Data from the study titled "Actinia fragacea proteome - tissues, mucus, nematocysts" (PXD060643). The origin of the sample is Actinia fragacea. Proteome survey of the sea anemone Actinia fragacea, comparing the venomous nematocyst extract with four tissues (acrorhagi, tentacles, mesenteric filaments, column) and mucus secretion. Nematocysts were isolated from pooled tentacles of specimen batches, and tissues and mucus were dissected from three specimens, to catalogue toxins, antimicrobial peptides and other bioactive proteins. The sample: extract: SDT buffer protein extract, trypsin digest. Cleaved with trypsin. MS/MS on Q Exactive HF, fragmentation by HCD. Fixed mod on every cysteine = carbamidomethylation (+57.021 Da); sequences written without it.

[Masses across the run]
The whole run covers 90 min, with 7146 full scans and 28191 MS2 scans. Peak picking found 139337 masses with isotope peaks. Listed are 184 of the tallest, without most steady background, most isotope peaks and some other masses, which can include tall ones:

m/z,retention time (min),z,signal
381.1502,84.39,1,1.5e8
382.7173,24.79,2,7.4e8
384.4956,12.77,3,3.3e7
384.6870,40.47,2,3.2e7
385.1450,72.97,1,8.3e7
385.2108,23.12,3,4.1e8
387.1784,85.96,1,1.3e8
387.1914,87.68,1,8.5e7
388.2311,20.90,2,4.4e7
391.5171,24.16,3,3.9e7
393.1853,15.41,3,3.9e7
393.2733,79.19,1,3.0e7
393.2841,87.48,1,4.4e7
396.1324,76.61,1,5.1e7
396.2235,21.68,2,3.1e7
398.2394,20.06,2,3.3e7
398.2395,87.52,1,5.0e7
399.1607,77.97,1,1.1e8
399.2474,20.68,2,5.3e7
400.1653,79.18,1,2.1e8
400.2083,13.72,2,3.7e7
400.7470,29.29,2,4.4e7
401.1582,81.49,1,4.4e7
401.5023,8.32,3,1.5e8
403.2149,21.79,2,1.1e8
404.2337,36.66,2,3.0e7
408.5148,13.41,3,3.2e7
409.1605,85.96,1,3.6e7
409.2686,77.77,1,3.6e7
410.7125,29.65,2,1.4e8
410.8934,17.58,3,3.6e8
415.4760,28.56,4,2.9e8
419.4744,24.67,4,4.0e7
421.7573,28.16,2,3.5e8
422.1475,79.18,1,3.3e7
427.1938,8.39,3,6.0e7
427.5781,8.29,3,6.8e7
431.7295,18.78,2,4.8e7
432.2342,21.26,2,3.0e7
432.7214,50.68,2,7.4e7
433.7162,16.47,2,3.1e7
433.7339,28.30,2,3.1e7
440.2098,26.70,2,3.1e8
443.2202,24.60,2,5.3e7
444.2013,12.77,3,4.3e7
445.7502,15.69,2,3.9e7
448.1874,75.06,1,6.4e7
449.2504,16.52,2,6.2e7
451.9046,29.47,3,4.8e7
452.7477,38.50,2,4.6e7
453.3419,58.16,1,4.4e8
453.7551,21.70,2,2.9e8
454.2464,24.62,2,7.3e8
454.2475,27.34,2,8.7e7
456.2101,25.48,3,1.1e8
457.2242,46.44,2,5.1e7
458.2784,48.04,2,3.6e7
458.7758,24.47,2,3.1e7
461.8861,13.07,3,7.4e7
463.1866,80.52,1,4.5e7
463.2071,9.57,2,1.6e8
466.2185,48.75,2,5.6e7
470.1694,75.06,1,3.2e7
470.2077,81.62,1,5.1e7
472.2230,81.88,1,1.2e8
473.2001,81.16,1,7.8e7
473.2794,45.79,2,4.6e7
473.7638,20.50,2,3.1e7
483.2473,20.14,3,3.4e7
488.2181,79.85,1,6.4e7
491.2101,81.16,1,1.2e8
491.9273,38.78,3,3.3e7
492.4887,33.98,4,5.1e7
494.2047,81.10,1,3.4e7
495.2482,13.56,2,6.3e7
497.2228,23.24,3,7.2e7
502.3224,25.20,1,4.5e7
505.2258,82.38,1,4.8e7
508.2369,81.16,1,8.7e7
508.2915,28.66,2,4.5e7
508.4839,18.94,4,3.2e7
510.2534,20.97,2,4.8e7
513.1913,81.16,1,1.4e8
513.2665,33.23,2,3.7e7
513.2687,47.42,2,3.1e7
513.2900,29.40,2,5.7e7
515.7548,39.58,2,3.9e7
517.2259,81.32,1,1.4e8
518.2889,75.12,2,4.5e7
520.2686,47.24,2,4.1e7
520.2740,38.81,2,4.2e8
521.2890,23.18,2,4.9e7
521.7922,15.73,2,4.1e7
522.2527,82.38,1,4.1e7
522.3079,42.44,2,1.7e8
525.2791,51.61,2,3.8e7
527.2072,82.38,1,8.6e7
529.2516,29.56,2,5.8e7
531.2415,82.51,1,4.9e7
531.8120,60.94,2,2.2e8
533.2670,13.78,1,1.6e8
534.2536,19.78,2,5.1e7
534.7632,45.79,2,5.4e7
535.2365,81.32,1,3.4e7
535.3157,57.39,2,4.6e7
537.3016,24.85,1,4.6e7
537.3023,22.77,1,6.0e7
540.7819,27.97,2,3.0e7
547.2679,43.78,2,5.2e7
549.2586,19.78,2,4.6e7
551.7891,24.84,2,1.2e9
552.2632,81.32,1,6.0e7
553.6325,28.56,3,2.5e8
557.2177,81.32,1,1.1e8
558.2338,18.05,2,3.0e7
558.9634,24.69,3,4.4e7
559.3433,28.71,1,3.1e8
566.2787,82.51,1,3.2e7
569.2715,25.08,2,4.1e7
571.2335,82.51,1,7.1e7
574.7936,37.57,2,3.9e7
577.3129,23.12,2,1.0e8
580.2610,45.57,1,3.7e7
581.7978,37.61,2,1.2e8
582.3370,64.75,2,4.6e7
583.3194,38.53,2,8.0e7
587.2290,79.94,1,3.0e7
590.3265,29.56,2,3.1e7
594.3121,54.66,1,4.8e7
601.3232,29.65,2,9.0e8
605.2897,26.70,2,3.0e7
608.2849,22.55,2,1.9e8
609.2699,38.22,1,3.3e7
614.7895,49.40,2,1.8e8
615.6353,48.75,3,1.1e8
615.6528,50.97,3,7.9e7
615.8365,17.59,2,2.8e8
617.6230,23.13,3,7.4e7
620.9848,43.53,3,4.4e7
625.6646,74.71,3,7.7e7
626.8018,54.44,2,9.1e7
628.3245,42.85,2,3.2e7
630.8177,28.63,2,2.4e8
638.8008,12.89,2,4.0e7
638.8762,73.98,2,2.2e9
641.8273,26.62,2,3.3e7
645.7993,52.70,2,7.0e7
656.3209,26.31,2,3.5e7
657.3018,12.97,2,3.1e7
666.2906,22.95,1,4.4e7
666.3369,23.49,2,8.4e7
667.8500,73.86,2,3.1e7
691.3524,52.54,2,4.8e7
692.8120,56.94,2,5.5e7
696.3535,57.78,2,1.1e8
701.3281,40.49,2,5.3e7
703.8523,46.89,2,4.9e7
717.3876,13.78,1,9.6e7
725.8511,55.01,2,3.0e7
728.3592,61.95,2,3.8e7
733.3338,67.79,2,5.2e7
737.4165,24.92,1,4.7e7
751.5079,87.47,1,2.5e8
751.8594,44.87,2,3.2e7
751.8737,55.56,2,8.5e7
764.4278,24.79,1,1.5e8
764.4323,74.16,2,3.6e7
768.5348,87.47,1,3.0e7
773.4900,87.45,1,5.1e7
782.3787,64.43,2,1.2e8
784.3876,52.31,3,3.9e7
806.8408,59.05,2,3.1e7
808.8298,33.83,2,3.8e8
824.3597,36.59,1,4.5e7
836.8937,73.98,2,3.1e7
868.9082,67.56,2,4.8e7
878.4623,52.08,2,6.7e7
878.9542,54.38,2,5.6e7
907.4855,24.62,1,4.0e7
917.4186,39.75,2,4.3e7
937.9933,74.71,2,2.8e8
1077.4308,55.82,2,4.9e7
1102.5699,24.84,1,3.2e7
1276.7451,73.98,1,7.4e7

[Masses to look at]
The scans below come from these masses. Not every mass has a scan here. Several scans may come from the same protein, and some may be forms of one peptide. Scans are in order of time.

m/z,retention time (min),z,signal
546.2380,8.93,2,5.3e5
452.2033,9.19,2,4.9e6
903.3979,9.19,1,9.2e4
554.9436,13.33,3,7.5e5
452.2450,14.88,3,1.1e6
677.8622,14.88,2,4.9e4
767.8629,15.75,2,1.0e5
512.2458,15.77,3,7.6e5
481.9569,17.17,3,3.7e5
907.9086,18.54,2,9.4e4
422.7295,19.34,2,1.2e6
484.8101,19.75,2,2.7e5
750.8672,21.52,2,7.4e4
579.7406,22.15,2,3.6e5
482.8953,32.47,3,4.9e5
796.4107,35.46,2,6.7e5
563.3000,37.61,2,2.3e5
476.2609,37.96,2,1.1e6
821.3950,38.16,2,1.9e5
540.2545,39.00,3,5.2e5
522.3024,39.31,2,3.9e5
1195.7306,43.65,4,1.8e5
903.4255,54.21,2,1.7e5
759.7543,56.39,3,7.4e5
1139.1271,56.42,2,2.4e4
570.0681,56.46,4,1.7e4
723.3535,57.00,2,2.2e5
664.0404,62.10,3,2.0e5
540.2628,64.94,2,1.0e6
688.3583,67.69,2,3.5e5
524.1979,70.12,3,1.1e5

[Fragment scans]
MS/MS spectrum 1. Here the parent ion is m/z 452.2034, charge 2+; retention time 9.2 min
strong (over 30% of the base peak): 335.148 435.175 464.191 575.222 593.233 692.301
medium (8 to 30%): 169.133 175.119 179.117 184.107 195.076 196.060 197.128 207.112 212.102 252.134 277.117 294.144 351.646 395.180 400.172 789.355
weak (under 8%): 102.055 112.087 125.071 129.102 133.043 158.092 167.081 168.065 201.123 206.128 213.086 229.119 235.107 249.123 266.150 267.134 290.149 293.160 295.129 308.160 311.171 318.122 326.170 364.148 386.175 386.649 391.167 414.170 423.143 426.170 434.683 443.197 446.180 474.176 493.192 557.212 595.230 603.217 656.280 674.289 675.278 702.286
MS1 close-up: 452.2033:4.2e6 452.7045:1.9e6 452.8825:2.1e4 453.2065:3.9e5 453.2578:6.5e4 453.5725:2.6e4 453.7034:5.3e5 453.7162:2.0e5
Ion assignments:
imm. E 102.055
imm. R-NH3 112.087
imm. C(cam) 133.043
y1-NH3 158.092
int. PV-CO 169.133
y1 175.119
a2 184.107
b2-NH3 195.076
int. PV 197.128
int. VQ(deam)-CO 201.123
b2 212.102
int. VQ(deam) 229.119
b3-H2O 293.160
b3-NH3 294.144
b3 311.171
y2-NH3 318.122
int. PVQ(deam) 326.170
y2 335.148
y6-H2O++ 386.175
y6++ 395.180
parent-H2O++ 443.197
y3-H2O 446.180
y3 464.191
y4-H2O 575.222
y4 593.233
y5-H2O 674.289
y5-NH3 675.278
y5 692.301
y6 789.355
Sequence: NPVQ(deam)ECR
Assignment confidence: very strong, 99%

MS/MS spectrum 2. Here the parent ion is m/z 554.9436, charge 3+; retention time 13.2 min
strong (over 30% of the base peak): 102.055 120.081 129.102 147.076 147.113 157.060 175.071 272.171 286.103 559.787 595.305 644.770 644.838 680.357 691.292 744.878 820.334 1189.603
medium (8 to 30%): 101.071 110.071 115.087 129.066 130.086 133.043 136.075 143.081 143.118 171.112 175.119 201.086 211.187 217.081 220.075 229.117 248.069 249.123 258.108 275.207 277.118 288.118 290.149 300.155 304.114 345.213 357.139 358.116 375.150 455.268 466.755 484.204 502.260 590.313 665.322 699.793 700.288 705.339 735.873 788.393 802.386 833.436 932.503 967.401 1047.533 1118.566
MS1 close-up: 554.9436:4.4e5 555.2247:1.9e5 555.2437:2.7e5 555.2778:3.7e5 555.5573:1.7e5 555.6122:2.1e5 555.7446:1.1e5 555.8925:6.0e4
Ion assignments:
imm. E 102.055
int. AA-CO 115.087
y1-H2O 129.102
y1-NH3 130.086
int. AA 143.081
int. AV-CO 143.118
a2 147.076
y1 147.113
b2-H2O 157.060
int. AV 171.112
b2 175.071
int. EA 201.086
int. SE 217.081
int. AAD 258.108
y2 275.207
b3-H2O 286.103
int. SEA 288.118
int. EAV 300.155
b3 304.114
b4-H2O 357.139
b4 375.150
y8++ 466.755
y10++ 559.787
y5 590.313
y11++ 595.305
y12++ 644.838
y13++ 680.357
y6 705.339
y14-H2O++ 735.873
y14++ 744.878
y15++ 788.393
y7 833.436
y8 932.503
y9 1047.533
y10 1118.566
y11 1189.603
Sequence: SSEAVAADVKDEGEKK
Assignment confidence: very strong, 99%

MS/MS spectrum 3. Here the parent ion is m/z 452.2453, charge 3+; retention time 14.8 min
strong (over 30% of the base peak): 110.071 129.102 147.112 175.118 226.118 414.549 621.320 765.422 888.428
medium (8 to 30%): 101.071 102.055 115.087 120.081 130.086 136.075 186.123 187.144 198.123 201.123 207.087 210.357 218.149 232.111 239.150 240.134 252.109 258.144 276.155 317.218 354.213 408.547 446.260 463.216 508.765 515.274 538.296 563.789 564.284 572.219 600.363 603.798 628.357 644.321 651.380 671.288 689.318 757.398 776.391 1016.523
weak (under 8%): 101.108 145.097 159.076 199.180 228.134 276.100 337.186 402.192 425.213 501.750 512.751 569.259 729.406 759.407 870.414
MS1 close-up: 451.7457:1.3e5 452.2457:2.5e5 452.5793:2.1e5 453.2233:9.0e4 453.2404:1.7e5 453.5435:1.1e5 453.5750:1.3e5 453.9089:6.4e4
Ion assignments:
imm. Q 101.071
imm. K 101.108
imm. E 102.055
y1-H2O 129.102
y1-NH3 130.086
y1 147.112
y2-NH3 201.123
y2 218.149
y3 317.218
int. PQK 354.213
y11+++ 414.549
y4 446.260
y9++ 508.765
int. PQKPS 538.296
y10-H2O++ 563.789
y10-NH3++ 564.284
int. PSEEE 572.219
y11++ 621.320
b6 651.380
int. PSEEEV 671.288
y8-H2O 870.414
y8 888.428
y9 1016.523
Sequence: IPQKPSEEEVAK
Assignment confidence: very strong, 99%

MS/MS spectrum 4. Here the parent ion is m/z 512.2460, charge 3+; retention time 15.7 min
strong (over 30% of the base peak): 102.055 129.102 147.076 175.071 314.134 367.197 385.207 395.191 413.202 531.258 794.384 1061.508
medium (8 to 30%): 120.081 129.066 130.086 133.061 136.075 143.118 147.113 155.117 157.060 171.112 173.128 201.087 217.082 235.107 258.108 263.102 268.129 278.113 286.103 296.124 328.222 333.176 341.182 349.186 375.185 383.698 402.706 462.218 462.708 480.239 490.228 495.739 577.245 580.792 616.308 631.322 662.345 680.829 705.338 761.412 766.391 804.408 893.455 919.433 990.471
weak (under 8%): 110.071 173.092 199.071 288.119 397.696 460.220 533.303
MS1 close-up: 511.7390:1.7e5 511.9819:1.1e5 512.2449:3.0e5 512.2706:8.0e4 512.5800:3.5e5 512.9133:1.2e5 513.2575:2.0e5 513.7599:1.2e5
Relative to scan 2, the neutral mass is about 128.09 Da lighter. Recurring here: that scan's b2 and y1. Moved by the same mass, divided by the ion's charge: scan 2's y5 to 462.218 (y4 here), y6 to 577.245 (y5 here), y7 to 705.338 (y6 here), y8 to 804.408 (y7 here), y8++ to 402.706 (y7++ here).
Ion assignments:
imm. E 102.055
y1-H2O 129.102
y1-NH3 130.086
a2 147.076
y1 147.113
b2-H2O 157.060
b2 175.071
int. AAD 258.108
b3-H2O 286.103
int. SEA 288.119
y3 333.176
y7++ 402.706
y8++ 460.220
y4 462.218
y9++ 495.739
y10++ 531.258
y5 577.245
y11++ 580.792
y12++ 616.308
y13++ 680.829
y6 705.338
y7 804.408
y8 919.433
y9 990.471
y10 1061.508
Sequence: SSEAVAADVKDEGEK
Assignment confidence: very strong, 99%

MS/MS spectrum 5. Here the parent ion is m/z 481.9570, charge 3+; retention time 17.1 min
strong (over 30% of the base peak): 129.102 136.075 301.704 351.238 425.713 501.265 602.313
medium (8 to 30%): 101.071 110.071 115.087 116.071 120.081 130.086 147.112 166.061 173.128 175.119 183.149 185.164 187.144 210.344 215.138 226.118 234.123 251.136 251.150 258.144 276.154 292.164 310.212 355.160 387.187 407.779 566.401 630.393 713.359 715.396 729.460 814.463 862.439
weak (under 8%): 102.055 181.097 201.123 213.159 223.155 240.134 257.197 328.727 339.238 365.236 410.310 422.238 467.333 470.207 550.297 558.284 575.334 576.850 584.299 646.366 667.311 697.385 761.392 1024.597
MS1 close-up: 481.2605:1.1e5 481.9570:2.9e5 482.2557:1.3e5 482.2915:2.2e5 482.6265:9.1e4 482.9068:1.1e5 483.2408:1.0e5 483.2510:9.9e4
Ion assignments:
imm. Q 101.071
imm. E 102.055
y1-H2O 129.102
y1-NH3 130.086
imm. Y 136.075
y1 147.112
int. IV-CO 185.164
int. LT-CO 187.144
int. IV 213.159
int. LT 215.138
int. PQ 226.118
y4++ 251.136
int. KK 257.197
y2-H2O 258.144
y2 276.154
b2 292.164
int. PIV 310.212
int. KPI 339.238
int. PQE 355.160
b6++ 365.236
y3-NH3 387.187
int. KKPI 467.333
y4 501.265
y10++ 576.850
y5-H2O 584.299
y5 602.313
b5 630.393
y6-H2O 697.385
y6 715.396
b6 729.460
y7 814.463
y9 1024.597
Sequence: YKKPIVLTPQEK
Assignment confidence: very strong, 99%

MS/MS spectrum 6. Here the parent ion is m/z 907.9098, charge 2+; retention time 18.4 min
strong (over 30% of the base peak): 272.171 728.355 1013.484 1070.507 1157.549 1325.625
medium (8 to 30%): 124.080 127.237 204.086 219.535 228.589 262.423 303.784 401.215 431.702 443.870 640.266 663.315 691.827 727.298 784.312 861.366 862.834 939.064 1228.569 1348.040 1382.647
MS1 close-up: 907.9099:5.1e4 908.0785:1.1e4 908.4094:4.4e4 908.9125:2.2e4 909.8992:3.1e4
Ion assignments:
y2 272.171
y3 401.215
b9-H2O 640.266
y13++ 663.315
y14++ 691.827
b10-H2O 727.298
y6 728.355
b11-H2O 784.312
y9 1013.484
y10 1070.507
y11 1157.549
y12 1228.569
y13 1325.625
y14 1382.647
Sequence: GSSGGSGPASGPSTPTEEPR
Assignment confidence: strong, 90%

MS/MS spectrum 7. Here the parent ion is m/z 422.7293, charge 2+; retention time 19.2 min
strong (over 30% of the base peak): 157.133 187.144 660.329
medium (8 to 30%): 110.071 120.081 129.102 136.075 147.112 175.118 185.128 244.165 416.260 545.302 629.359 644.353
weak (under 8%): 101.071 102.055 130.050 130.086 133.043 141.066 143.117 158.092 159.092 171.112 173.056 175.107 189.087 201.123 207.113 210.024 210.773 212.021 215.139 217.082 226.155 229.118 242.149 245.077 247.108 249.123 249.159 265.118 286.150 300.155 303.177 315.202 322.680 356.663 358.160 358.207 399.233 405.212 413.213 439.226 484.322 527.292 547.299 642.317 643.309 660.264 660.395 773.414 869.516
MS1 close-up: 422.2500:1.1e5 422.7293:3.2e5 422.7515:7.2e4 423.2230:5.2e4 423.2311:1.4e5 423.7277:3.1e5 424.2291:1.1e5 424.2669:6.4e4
Ion assignments: no assignments
Sequence: unassigned

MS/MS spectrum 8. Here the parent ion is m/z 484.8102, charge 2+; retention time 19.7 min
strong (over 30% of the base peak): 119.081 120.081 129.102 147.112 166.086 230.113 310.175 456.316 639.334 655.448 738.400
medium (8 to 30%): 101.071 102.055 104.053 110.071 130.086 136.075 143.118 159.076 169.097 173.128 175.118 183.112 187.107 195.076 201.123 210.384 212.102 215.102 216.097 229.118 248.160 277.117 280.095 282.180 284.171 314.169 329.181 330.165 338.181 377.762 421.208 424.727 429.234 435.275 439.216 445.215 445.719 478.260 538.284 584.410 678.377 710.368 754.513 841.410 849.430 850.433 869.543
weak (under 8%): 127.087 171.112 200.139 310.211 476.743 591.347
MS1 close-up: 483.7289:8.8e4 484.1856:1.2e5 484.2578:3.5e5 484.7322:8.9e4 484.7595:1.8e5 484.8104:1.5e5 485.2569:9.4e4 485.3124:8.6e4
Ion assignments:
y1-H2O 129.102
y1-NH3 130.086
y1 147.112
a2 187.107
b2 215.102
int. PLV 310.211
b3 314.169
y7++ 377.762
y8++ 435.275
y4 456.316
y5 584.410
y6 655.448
y7 754.513
y8 869.543
Sequence: VDVAKPLVK
Assignment confidence: very strong, 99%

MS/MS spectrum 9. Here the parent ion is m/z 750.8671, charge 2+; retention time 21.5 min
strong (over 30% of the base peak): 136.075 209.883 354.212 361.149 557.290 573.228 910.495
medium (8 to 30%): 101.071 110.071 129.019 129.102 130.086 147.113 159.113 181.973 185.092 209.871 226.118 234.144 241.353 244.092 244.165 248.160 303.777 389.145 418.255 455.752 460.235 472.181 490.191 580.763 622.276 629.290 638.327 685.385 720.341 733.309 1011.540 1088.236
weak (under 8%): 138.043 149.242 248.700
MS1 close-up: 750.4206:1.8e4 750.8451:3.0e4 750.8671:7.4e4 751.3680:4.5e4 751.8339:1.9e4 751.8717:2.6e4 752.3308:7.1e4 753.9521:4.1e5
Ion assignments:
imm. Q 101.071
y1-H2O 129.102
y1-NH3 130.086
imm. Y 136.075
y1 147.113
int. PQ 226.118
y2 234.144
int. PQK 354.212
a4 361.149
b4 389.145
y8++ 455.752
y4 460.235
b5-H2O 472.181
b5 490.191
y5 557.290
b6-H2O 573.228
y11++ 638.327
y6 685.385
y8 910.495
y9 1011.540
Sequence: (pyro)-QGGYTTPQKPPESK
Assignment confidence: very strong, 99%

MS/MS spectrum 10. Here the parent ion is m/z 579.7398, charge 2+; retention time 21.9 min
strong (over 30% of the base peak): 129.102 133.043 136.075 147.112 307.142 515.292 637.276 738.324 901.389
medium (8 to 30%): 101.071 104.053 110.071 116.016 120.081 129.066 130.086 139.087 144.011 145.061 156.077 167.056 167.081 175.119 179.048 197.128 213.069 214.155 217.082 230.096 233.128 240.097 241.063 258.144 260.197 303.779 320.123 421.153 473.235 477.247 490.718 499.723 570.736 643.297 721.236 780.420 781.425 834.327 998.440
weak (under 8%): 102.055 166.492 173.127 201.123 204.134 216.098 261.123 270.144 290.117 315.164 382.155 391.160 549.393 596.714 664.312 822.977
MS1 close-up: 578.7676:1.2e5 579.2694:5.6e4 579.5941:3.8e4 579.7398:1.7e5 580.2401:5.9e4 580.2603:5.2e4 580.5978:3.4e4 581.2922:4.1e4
Ion assignments:
y1-H2O 129.102
y1-NH3 130.086
a1 133.043
imm. Y 136.075
y1 147.112
a2 230.096
int. PY-CO 233.128
int. PY 261.123
y2-NH3 290.117
y2 307.142
b3 421.153
y4 477.247
y8-H2O++ 490.718
y8++ 499.723
parent-H2O++ 570.736
y5 637.276
b6-H2O 721.236
y6 738.324
b7-H2O 834.327
y7 901.389
y8 998.440
Sequence: CPYTCGLCK
Assignment confidence: very strong, 99%

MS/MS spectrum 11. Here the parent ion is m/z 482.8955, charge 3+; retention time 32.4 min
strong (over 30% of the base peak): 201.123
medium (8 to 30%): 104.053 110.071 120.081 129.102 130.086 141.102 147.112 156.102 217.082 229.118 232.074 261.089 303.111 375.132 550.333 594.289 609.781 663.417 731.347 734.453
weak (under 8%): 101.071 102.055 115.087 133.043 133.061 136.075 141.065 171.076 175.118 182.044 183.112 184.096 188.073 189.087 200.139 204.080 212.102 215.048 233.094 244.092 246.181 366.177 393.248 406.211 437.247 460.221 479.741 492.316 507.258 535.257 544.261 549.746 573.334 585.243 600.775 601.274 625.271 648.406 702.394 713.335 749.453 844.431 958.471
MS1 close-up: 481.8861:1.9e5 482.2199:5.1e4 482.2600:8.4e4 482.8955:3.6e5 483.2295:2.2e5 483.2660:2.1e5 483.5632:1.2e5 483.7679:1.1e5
Ion assignments:
imm. E 102.055
imm. M 104.053
imm. H 110.071
y1-H2O 129.102
y1-NH3 130.086
imm. C(cam) 133.043
y1 147.112
int. ST-H2O 171.076
int. ST 189.087
a2 201.123
b2 229.118
int. ME-CO 233.094
int. EN 244.092
y2 246.181
int. ME 261.089
y6++ 366.177
int. MEN 375.132
y3 406.211
y8++ 479.741
y4 507.258
y9-H2O++ 535.257
y9++ 544.261
y5 594.289
y10-H2O++ 600.775
y10-NH3++ 601.274
y10++ 609.781
y6-H2O 713.335
y6 731.347
y7 844.431
y8 958.471
Sequence: DIMENIHSTCVK
Assignment confidence: very strong, 99%

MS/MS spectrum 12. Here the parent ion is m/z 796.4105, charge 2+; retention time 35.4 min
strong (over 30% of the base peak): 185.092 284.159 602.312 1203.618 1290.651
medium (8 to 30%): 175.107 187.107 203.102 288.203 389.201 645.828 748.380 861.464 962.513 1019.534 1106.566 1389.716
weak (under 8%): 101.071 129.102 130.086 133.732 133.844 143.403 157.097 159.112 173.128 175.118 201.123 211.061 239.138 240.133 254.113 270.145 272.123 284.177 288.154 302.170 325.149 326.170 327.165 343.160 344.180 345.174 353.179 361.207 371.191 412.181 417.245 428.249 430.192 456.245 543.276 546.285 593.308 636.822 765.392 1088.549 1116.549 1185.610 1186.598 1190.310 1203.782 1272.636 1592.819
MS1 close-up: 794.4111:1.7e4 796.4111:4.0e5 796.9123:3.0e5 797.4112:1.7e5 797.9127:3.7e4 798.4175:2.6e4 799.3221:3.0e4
Ion assignments:
int. VS-CO 159.112
int. TV-CO 173.128
a2 175.107
y1 175.118
b2-H2O 185.092
int. VS 187.107
int. TV 201.123
b2 203.102
int. SPS-H2O 254.113
int. TVS-H2O 270.145
int. SPS 272.123
b3-H2O 284.159
int. TVS 288.154
y2 288.203
b3 302.170
int. PSGT 343.160
a4 361.207
b4-H2O 371.191
b4 389.201
y3 417.245
int. PSGTI 456.245
y4 546.285
y11-H2O++ 593.308
y11++ 602.312
y12-H2O++ 636.822
y12++ 645.828
y6 748.380
y7 861.464
y8 962.513
y9 1019.534
y10-H2O 1088.549
y10 1106.566
y11-H2O 1185.610
y11-NH3 1186.598
y11 1203.618
y12-H2O 1272.636
y12 1290.651
y13 1389.716
Sequence: TTVSPSGTITTEEIR
Assignment confidence: very strong, 99%

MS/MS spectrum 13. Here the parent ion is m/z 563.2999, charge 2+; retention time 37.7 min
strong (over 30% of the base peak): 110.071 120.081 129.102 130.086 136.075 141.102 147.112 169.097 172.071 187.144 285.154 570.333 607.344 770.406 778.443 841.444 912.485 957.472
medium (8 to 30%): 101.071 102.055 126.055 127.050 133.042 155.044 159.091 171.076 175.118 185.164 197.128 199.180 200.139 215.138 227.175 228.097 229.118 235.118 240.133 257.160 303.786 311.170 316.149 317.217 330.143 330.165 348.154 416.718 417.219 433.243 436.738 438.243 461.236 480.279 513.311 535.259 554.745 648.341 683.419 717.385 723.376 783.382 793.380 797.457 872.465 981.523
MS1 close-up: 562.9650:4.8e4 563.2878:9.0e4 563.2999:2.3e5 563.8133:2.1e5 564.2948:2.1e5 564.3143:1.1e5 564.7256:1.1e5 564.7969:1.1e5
Ion assignments:
y1-H2O 129.102
y1-NH3 130.086
imm. Y 136.075
y1 147.112
b2-NH3 155.044
b2 172.071
a3 257.160
b3 285.154
int. YPS-H2O 330.143
int. YPS 348.154
int. PSYI 461.236
y5 607.344
y6 770.406
y7 841.444
Sequence: GNIAYPSYIK
Assignment confidence: very strong, 99%

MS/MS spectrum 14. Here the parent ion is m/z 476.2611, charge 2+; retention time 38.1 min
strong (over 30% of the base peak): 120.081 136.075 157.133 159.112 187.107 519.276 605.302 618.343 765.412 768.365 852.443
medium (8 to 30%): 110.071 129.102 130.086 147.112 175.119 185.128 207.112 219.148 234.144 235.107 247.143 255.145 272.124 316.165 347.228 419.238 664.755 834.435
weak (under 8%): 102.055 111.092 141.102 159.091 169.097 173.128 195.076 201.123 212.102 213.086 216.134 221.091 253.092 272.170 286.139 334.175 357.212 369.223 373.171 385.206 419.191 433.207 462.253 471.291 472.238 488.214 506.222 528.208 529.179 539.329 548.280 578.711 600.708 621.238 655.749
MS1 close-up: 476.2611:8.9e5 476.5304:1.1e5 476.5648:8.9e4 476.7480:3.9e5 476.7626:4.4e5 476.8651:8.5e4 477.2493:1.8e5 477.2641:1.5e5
Ion assignments:
imm. F 120.081
y1-H2O 129.102
y1-NH3 130.086
y1 147.112
a2 159.112
b2-H2O 169.097
int. LS-CO 173.128
b2 187.107
int. LS 201.123
int. SF-CO 207.112
y2-H2O 216.134
int. FV-CO 219.148
y2 234.144
int. SF 235.107
int. FV 247.143
int. VGD 272.124
int. GDL 286.139
b3-H2O 316.165
b3 334.175
y3 347.228
int. GDLS 373.171
int. VGDL 385.206
int. FVGD 419.191
y4 462.253
y5 519.276
y6 618.343
y7 765.412
y8-H2O 834.435
y8 852.443
Sequence: VSFVGDLSK
Assignment confidence: very strong, 99%

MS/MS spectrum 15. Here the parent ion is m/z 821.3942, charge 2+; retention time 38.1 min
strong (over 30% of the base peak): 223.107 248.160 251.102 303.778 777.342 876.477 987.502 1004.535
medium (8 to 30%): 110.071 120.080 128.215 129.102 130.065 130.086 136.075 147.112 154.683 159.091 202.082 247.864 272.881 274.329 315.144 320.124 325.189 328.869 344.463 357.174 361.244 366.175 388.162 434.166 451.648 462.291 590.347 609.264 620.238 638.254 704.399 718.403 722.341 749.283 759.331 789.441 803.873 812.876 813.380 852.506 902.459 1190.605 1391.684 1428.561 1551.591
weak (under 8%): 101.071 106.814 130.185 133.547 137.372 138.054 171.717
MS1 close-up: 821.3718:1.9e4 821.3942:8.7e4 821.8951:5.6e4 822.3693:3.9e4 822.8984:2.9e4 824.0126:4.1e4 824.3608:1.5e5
Ion assignments:
imm. Q 101.071
y1-H2O 129.102
y1-NH3 130.086
imm. Y 136.075
y1 147.112
imm. W 159.091
int. SN 202.082
a2 223.107
y2 248.160
b2 251.102
int. WQ 315.144
b3-H2O 320.124
y3 361.244
int. SNW 388.162
b4-H2O 434.166
y4 462.291
y5 590.347
b5-H2O 620.238
b5 638.254
y6 718.403
b6-NH3 749.283
y7 789.441
parent-NH3++ 812.876
parent-NH3++ M+1 813.380
y8 876.477
y9-NH3 987.502
y9 1004.535
y10 1190.605
y12 1391.684
Sequence: SYSNWQSAQQTLTK
Assignment confidence: very strong, 99%

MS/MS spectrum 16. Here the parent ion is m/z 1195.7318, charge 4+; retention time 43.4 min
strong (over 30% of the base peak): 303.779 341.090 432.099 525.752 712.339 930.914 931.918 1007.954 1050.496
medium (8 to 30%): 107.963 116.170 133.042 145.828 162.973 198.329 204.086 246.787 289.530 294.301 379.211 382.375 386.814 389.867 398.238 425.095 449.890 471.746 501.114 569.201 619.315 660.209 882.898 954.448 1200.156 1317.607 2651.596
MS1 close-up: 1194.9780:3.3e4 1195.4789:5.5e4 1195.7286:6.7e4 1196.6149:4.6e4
Ion assignments: no assignments
Sequence: unknown

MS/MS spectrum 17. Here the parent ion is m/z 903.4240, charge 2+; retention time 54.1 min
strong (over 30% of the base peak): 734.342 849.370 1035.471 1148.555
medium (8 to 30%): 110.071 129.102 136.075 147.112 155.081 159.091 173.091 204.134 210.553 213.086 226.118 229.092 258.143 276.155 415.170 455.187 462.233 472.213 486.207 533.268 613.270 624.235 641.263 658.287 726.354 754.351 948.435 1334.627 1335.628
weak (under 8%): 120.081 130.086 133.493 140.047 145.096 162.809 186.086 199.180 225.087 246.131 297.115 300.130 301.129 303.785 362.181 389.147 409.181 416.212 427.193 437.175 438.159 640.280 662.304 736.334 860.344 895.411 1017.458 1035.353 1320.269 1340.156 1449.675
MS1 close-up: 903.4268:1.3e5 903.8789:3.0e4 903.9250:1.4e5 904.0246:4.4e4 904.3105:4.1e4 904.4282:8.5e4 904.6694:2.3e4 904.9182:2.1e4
Ion assignments:
y1-H2O 129.102
y1-NH3 130.086
a2 145.096
y1 147.112
b2-H2O 155.081
imm. W 159.091
b2 173.091
int. AN 186.086
b3-H2O 226.118
int. NN 229.092
y2-H2O 258.143
y2 276.155
int. ANN 300.130
int. NW 301.129
int. NNW 415.170
b5-NH3 455.187
y3 462.233
b5 472.213
int. ANNW 486.207
y4 533.268
b6-H2O 640.280
b6-NH3 641.263
b6 658.287
y7 734.342
b7-NH3 754.351
y8 849.370
y9 948.435
y10-H2O 1017.458
y10 1035.471
y11 1148.555
y12 1334.627
y12 M+1 1335.628
Sequence: ATANNWISVN(deam)GGSAWEK
Assignment confidence: very strong, 99%

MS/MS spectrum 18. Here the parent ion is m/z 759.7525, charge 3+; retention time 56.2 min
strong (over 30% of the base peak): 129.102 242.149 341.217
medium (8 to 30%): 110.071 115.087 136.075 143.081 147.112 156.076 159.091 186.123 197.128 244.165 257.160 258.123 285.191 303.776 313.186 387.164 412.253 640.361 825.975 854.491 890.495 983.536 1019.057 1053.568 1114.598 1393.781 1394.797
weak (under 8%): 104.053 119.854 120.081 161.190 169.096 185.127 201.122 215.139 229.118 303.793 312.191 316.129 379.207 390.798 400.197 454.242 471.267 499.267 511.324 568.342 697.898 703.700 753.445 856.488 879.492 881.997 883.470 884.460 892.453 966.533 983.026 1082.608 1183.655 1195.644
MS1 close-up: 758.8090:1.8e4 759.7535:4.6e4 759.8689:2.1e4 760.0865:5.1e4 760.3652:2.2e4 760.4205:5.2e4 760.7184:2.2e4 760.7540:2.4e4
Ion assignments:
a2 115.087
y1-H2O 129.102
b2 143.081
y1 147.112
imm. W 159.091
int. AP 169.096
int. GK 186.123
int. LT-H2O 197.128
int. TV 201.122
int. LT 215.139
int. VE 229.118
b3 242.149
y2 244.165
int. AGK 257.160
int. AW 258.123
a4 285.191
int. PLT 312.191
b4 313.186
int. WE 316.129
y3 341.217
int. AWE 387.164
y4 412.253
a5 471.267
b5 499.267
y5 511.324
y6 640.361
y7 753.445
y8 854.491
b9 884.460
y18++ 983.026
y9 983.536
y10 1082.608
y11 1183.655
b12 1195.644
y13 1393.781
Sequence: AAVAWEAGKPLTVETIEVAPPK
Assignment confidence: very strong, 99%

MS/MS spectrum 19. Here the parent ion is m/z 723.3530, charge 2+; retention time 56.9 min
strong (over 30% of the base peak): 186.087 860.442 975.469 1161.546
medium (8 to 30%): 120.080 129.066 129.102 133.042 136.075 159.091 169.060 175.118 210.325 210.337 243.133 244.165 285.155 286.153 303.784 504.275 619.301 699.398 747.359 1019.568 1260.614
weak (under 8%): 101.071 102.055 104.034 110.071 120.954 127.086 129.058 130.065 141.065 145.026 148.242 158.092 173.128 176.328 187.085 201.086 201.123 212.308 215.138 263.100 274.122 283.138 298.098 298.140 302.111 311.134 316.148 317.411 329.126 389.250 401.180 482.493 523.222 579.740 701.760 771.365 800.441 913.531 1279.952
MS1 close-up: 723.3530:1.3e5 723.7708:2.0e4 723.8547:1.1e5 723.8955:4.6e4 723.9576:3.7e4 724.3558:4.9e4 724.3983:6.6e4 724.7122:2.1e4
Ion assignments:
imm. Q 101.071
a2 158.092
imm. W 159.091
b2-NH3 169.060
y1 175.118
b2 186.087
int. LT 215.138
b3 285.155
int. VW 286.153
int. WD 302.111
y3 389.250
int. VWD 401.180
y4 504.275
y5 619.301
y6 747.359
y7 860.442
y8 975.469
y9 1161.546
y10 1260.614
Sequence: GQVWDLQDDLTR
Assignment confidence: very strong, 99%

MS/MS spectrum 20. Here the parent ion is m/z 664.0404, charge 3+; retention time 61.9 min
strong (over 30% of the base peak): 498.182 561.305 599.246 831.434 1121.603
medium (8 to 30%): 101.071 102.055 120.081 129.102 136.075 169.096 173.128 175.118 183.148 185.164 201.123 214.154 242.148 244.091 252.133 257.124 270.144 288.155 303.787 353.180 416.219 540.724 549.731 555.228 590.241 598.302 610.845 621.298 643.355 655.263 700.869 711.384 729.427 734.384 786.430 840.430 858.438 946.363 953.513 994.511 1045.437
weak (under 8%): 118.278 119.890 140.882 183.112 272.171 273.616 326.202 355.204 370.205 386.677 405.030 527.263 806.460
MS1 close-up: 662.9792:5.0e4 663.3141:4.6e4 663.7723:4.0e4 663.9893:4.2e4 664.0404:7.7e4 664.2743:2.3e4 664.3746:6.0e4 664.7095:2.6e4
Ion assignments:
imm. Q 101.071
imm. E 102.055
a2 173.128
y1 175.118
b2-H2O 183.112
b2 201.123
b3-H2O 270.144
b3 288.155
int. IQQ 370.205
y4 527.263
y10++ 561.305
y5 598.302
y6 711.384
y14-H2O++ 786.430
y7 840.430
y8 953.513
y10 1121.603
Sequence: ISSIQQIVPALELANTHR
Assignment confidence: very strong, 99%

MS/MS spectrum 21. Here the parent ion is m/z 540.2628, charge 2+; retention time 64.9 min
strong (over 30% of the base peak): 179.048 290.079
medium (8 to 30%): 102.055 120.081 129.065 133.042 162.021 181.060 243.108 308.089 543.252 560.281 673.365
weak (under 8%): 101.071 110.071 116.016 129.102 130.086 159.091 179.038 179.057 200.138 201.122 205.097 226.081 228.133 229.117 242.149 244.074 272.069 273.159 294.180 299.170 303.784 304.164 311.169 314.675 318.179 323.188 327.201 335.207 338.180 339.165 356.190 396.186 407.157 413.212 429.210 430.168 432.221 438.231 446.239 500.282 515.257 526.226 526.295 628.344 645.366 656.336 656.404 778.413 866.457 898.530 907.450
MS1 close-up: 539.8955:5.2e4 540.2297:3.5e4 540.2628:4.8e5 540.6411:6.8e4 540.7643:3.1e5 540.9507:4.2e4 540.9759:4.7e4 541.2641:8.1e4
Ion assignments: no assignments
Sequence: no reliable match

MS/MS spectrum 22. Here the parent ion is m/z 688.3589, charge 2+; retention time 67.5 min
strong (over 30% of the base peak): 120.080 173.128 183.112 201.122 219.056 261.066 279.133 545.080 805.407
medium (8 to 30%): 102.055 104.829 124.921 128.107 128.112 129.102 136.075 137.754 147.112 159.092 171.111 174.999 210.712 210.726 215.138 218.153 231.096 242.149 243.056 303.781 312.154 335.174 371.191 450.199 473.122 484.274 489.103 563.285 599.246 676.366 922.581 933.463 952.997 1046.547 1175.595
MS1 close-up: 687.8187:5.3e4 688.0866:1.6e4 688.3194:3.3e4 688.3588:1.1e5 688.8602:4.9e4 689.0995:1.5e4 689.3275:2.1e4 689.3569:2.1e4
Ion assignments:
imm. E 102.055
y1-H2O 129.102
y1 147.112
a2 173.128
b2-H2O 183.112
b2 201.122
b3-H2O 312.154
y3 335.174
int. ELQ 371.191
y4 450.199
int. LQEI 484.274
y5 563.285
y6 676.366
y7 805.407
y8 933.463
y9 1046.547
y10 1175.595
Sequence: VTELQEIIDGMK
Assignment confidence: very strong, 99%

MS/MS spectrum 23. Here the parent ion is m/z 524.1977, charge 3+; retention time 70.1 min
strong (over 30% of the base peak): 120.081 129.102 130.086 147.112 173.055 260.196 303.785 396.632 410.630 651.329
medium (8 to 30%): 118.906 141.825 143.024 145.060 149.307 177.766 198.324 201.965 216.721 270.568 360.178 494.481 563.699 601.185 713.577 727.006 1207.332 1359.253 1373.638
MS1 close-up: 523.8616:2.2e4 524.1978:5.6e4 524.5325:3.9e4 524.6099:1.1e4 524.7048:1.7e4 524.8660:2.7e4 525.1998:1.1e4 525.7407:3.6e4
Ion assignments: no assignments
Sequence: no confident match

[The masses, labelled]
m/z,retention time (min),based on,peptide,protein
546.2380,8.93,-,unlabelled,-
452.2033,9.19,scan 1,NPVQ(deam)ECR,Uncharacterized protein LOC116287298 isoform X1 (A0A6P8H078)
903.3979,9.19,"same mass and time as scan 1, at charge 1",NPVQ(deam)ECR,Uncharacterized protein LOC116287298 isoform X1 (A0A6P8H078)
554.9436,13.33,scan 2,SSEAVAADVKDEGEKK,Claspin-like (A0A6P8HR02)
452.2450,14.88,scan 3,IPQKPSEEEVAK,Neutral and basic amino acid transport protein rBAT-like (A0A6P8ITS1)
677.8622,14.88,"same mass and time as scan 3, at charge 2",IPQKPSEEEVAK,Neutral and basic amino acid transport protein rBAT-like (A0A6P8ITS1)
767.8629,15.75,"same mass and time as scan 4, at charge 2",SSEAVAADVKDEGEK,Claspin-like (A0A6P8HR02)
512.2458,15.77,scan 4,SSEAVAADVKDEGEK,Claspin-like (A0A6P8HR02)
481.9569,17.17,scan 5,YKKPIVLTPQEK,Uncharacterized protein LOC116290008 (A0A6P8H8T6)
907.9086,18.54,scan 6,GSSGGSGPASGPSTPTEEPR,Eukaryotic translation initiation factor 4 gamma 2 (A0A6P8HAW6)
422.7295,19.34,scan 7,unlabelled,-
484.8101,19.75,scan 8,VDVAKPLVK,Eukaryotic translation initiation factor 4 gamma 2 (A0A6P8HAW6)
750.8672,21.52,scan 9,(pyro)-QGGYTTPQKPPESK,Uncharacterized protein LOC116290008 (A0A6P8H8T6)
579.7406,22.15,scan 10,CPYTCGLCK,Uncharacterized protein LOC116287298 isoform X1 (A0A6P8H078)
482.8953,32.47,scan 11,DIMENIHSTCVK,Glutamate dehydrogenase (A0A6P8IH17)
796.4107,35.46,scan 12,TTVSPSGTITTEEIR,Uncharacterized protein LOC116290008 (A0A6P8H8T6)
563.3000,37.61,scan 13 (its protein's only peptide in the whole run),GNIAYPSYIK,Membrane metallo-endopeptidase-like 1 isoform X1 (A0A6P8ISC1) (rests on one peptide)
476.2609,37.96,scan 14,VSFVGDLSK,Uncharacterized protein LOC116308191 (A0A6P8J374)
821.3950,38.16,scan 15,SYSNWQSAQQTLTK,Sorting nexin-2 (A0A6P8IA27)
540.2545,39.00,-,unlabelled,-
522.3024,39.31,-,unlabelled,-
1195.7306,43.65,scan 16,unlabelled,-
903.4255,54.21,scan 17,ATANNWISVN(deam)GGSAWEK,Neutral and basic amino acid transport protein rBAT-like (A0A6P8ITS1)
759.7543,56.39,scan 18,AAVAWEAGKPLTVETIEVAPPK,S-(hydroxymethyl)glutathione dehydrogenase (A0A6P8HDZ0)
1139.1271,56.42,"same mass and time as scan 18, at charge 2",AAVAWEAGKPLTVETIEVAPPK,S-(hydroxymethyl)glutathione dehydrogenase (A0A6P8HDZ0)
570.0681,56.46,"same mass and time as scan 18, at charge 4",AAVAWEAGKPLTVETIEVAPPK,S-(hydroxymethyl)glutathione dehydrogenase (A0A6P8HDZ0)
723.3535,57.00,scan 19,GQVWDLQDDLTR,GRIP and coiled-coil domain-containing protein 2-like (A0A6P8IJG5)
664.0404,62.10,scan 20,ISSIQQIVPALELANTHR,"60 kDa heat shock protein, mitochondrial-like (A0A6P8HZE9)"
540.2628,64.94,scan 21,unlabelled,-
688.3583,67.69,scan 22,VTELQEIIDGMK,GRIP and coiled-coil domain-containing protein 2-like (A0A6P8IJG5)
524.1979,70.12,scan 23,unlabelled,-

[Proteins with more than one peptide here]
- Scans 1 and 10: 2 peptides of Uncharacterized protein LOC116287298 isoform X1 (LOC116287298, A0A6P8H078, Actinia tenebrosa). These scans cover residues 121-129 and 132-138 of its 207 residues.
- Scans 2 and 4: 2 peptides of Claspin-like (LOC116292010, A0A6P8HR02, Actinia tenebrosa). These scans cover residues 190-205 of its 465 residues.
- Scans 3 and 17: 2 peptides of Neutral and basic amino acid transport protein rBAT-like (LOC116304662, A0A6P8ITS1, Actinia tenebrosa). These scans cover residues 27-38 and 196-212 of its 568 residues.
- Scans 5, 9 and 12: 3 peptides of Uncharacterized protein LOC116290008 (LOC116290008, A0A6P8H8T6, Actinia tenebrosa). These scans cover residues 608-621, 659-673 and 690-701 of its 1753 residues.
- Scans 6 and 8: 2 peptides of Eukaryotic translation initiation factor 4 gamma 2 (LOC116289948, A0A6P8HAW6, Actinia tenebrosa). These scans cover residues 339-347 and 1103-1122 of its 1578 residues.
- Scans 19 and 22: 2 peptides of GRIP and coiled-coil domain-containing protein 2-like (LOC116301995, A0A6P8IJG5, Actinia tenebrosa). These scans cover residues 1689-1700 and 2072-2083 of its 2836 residues.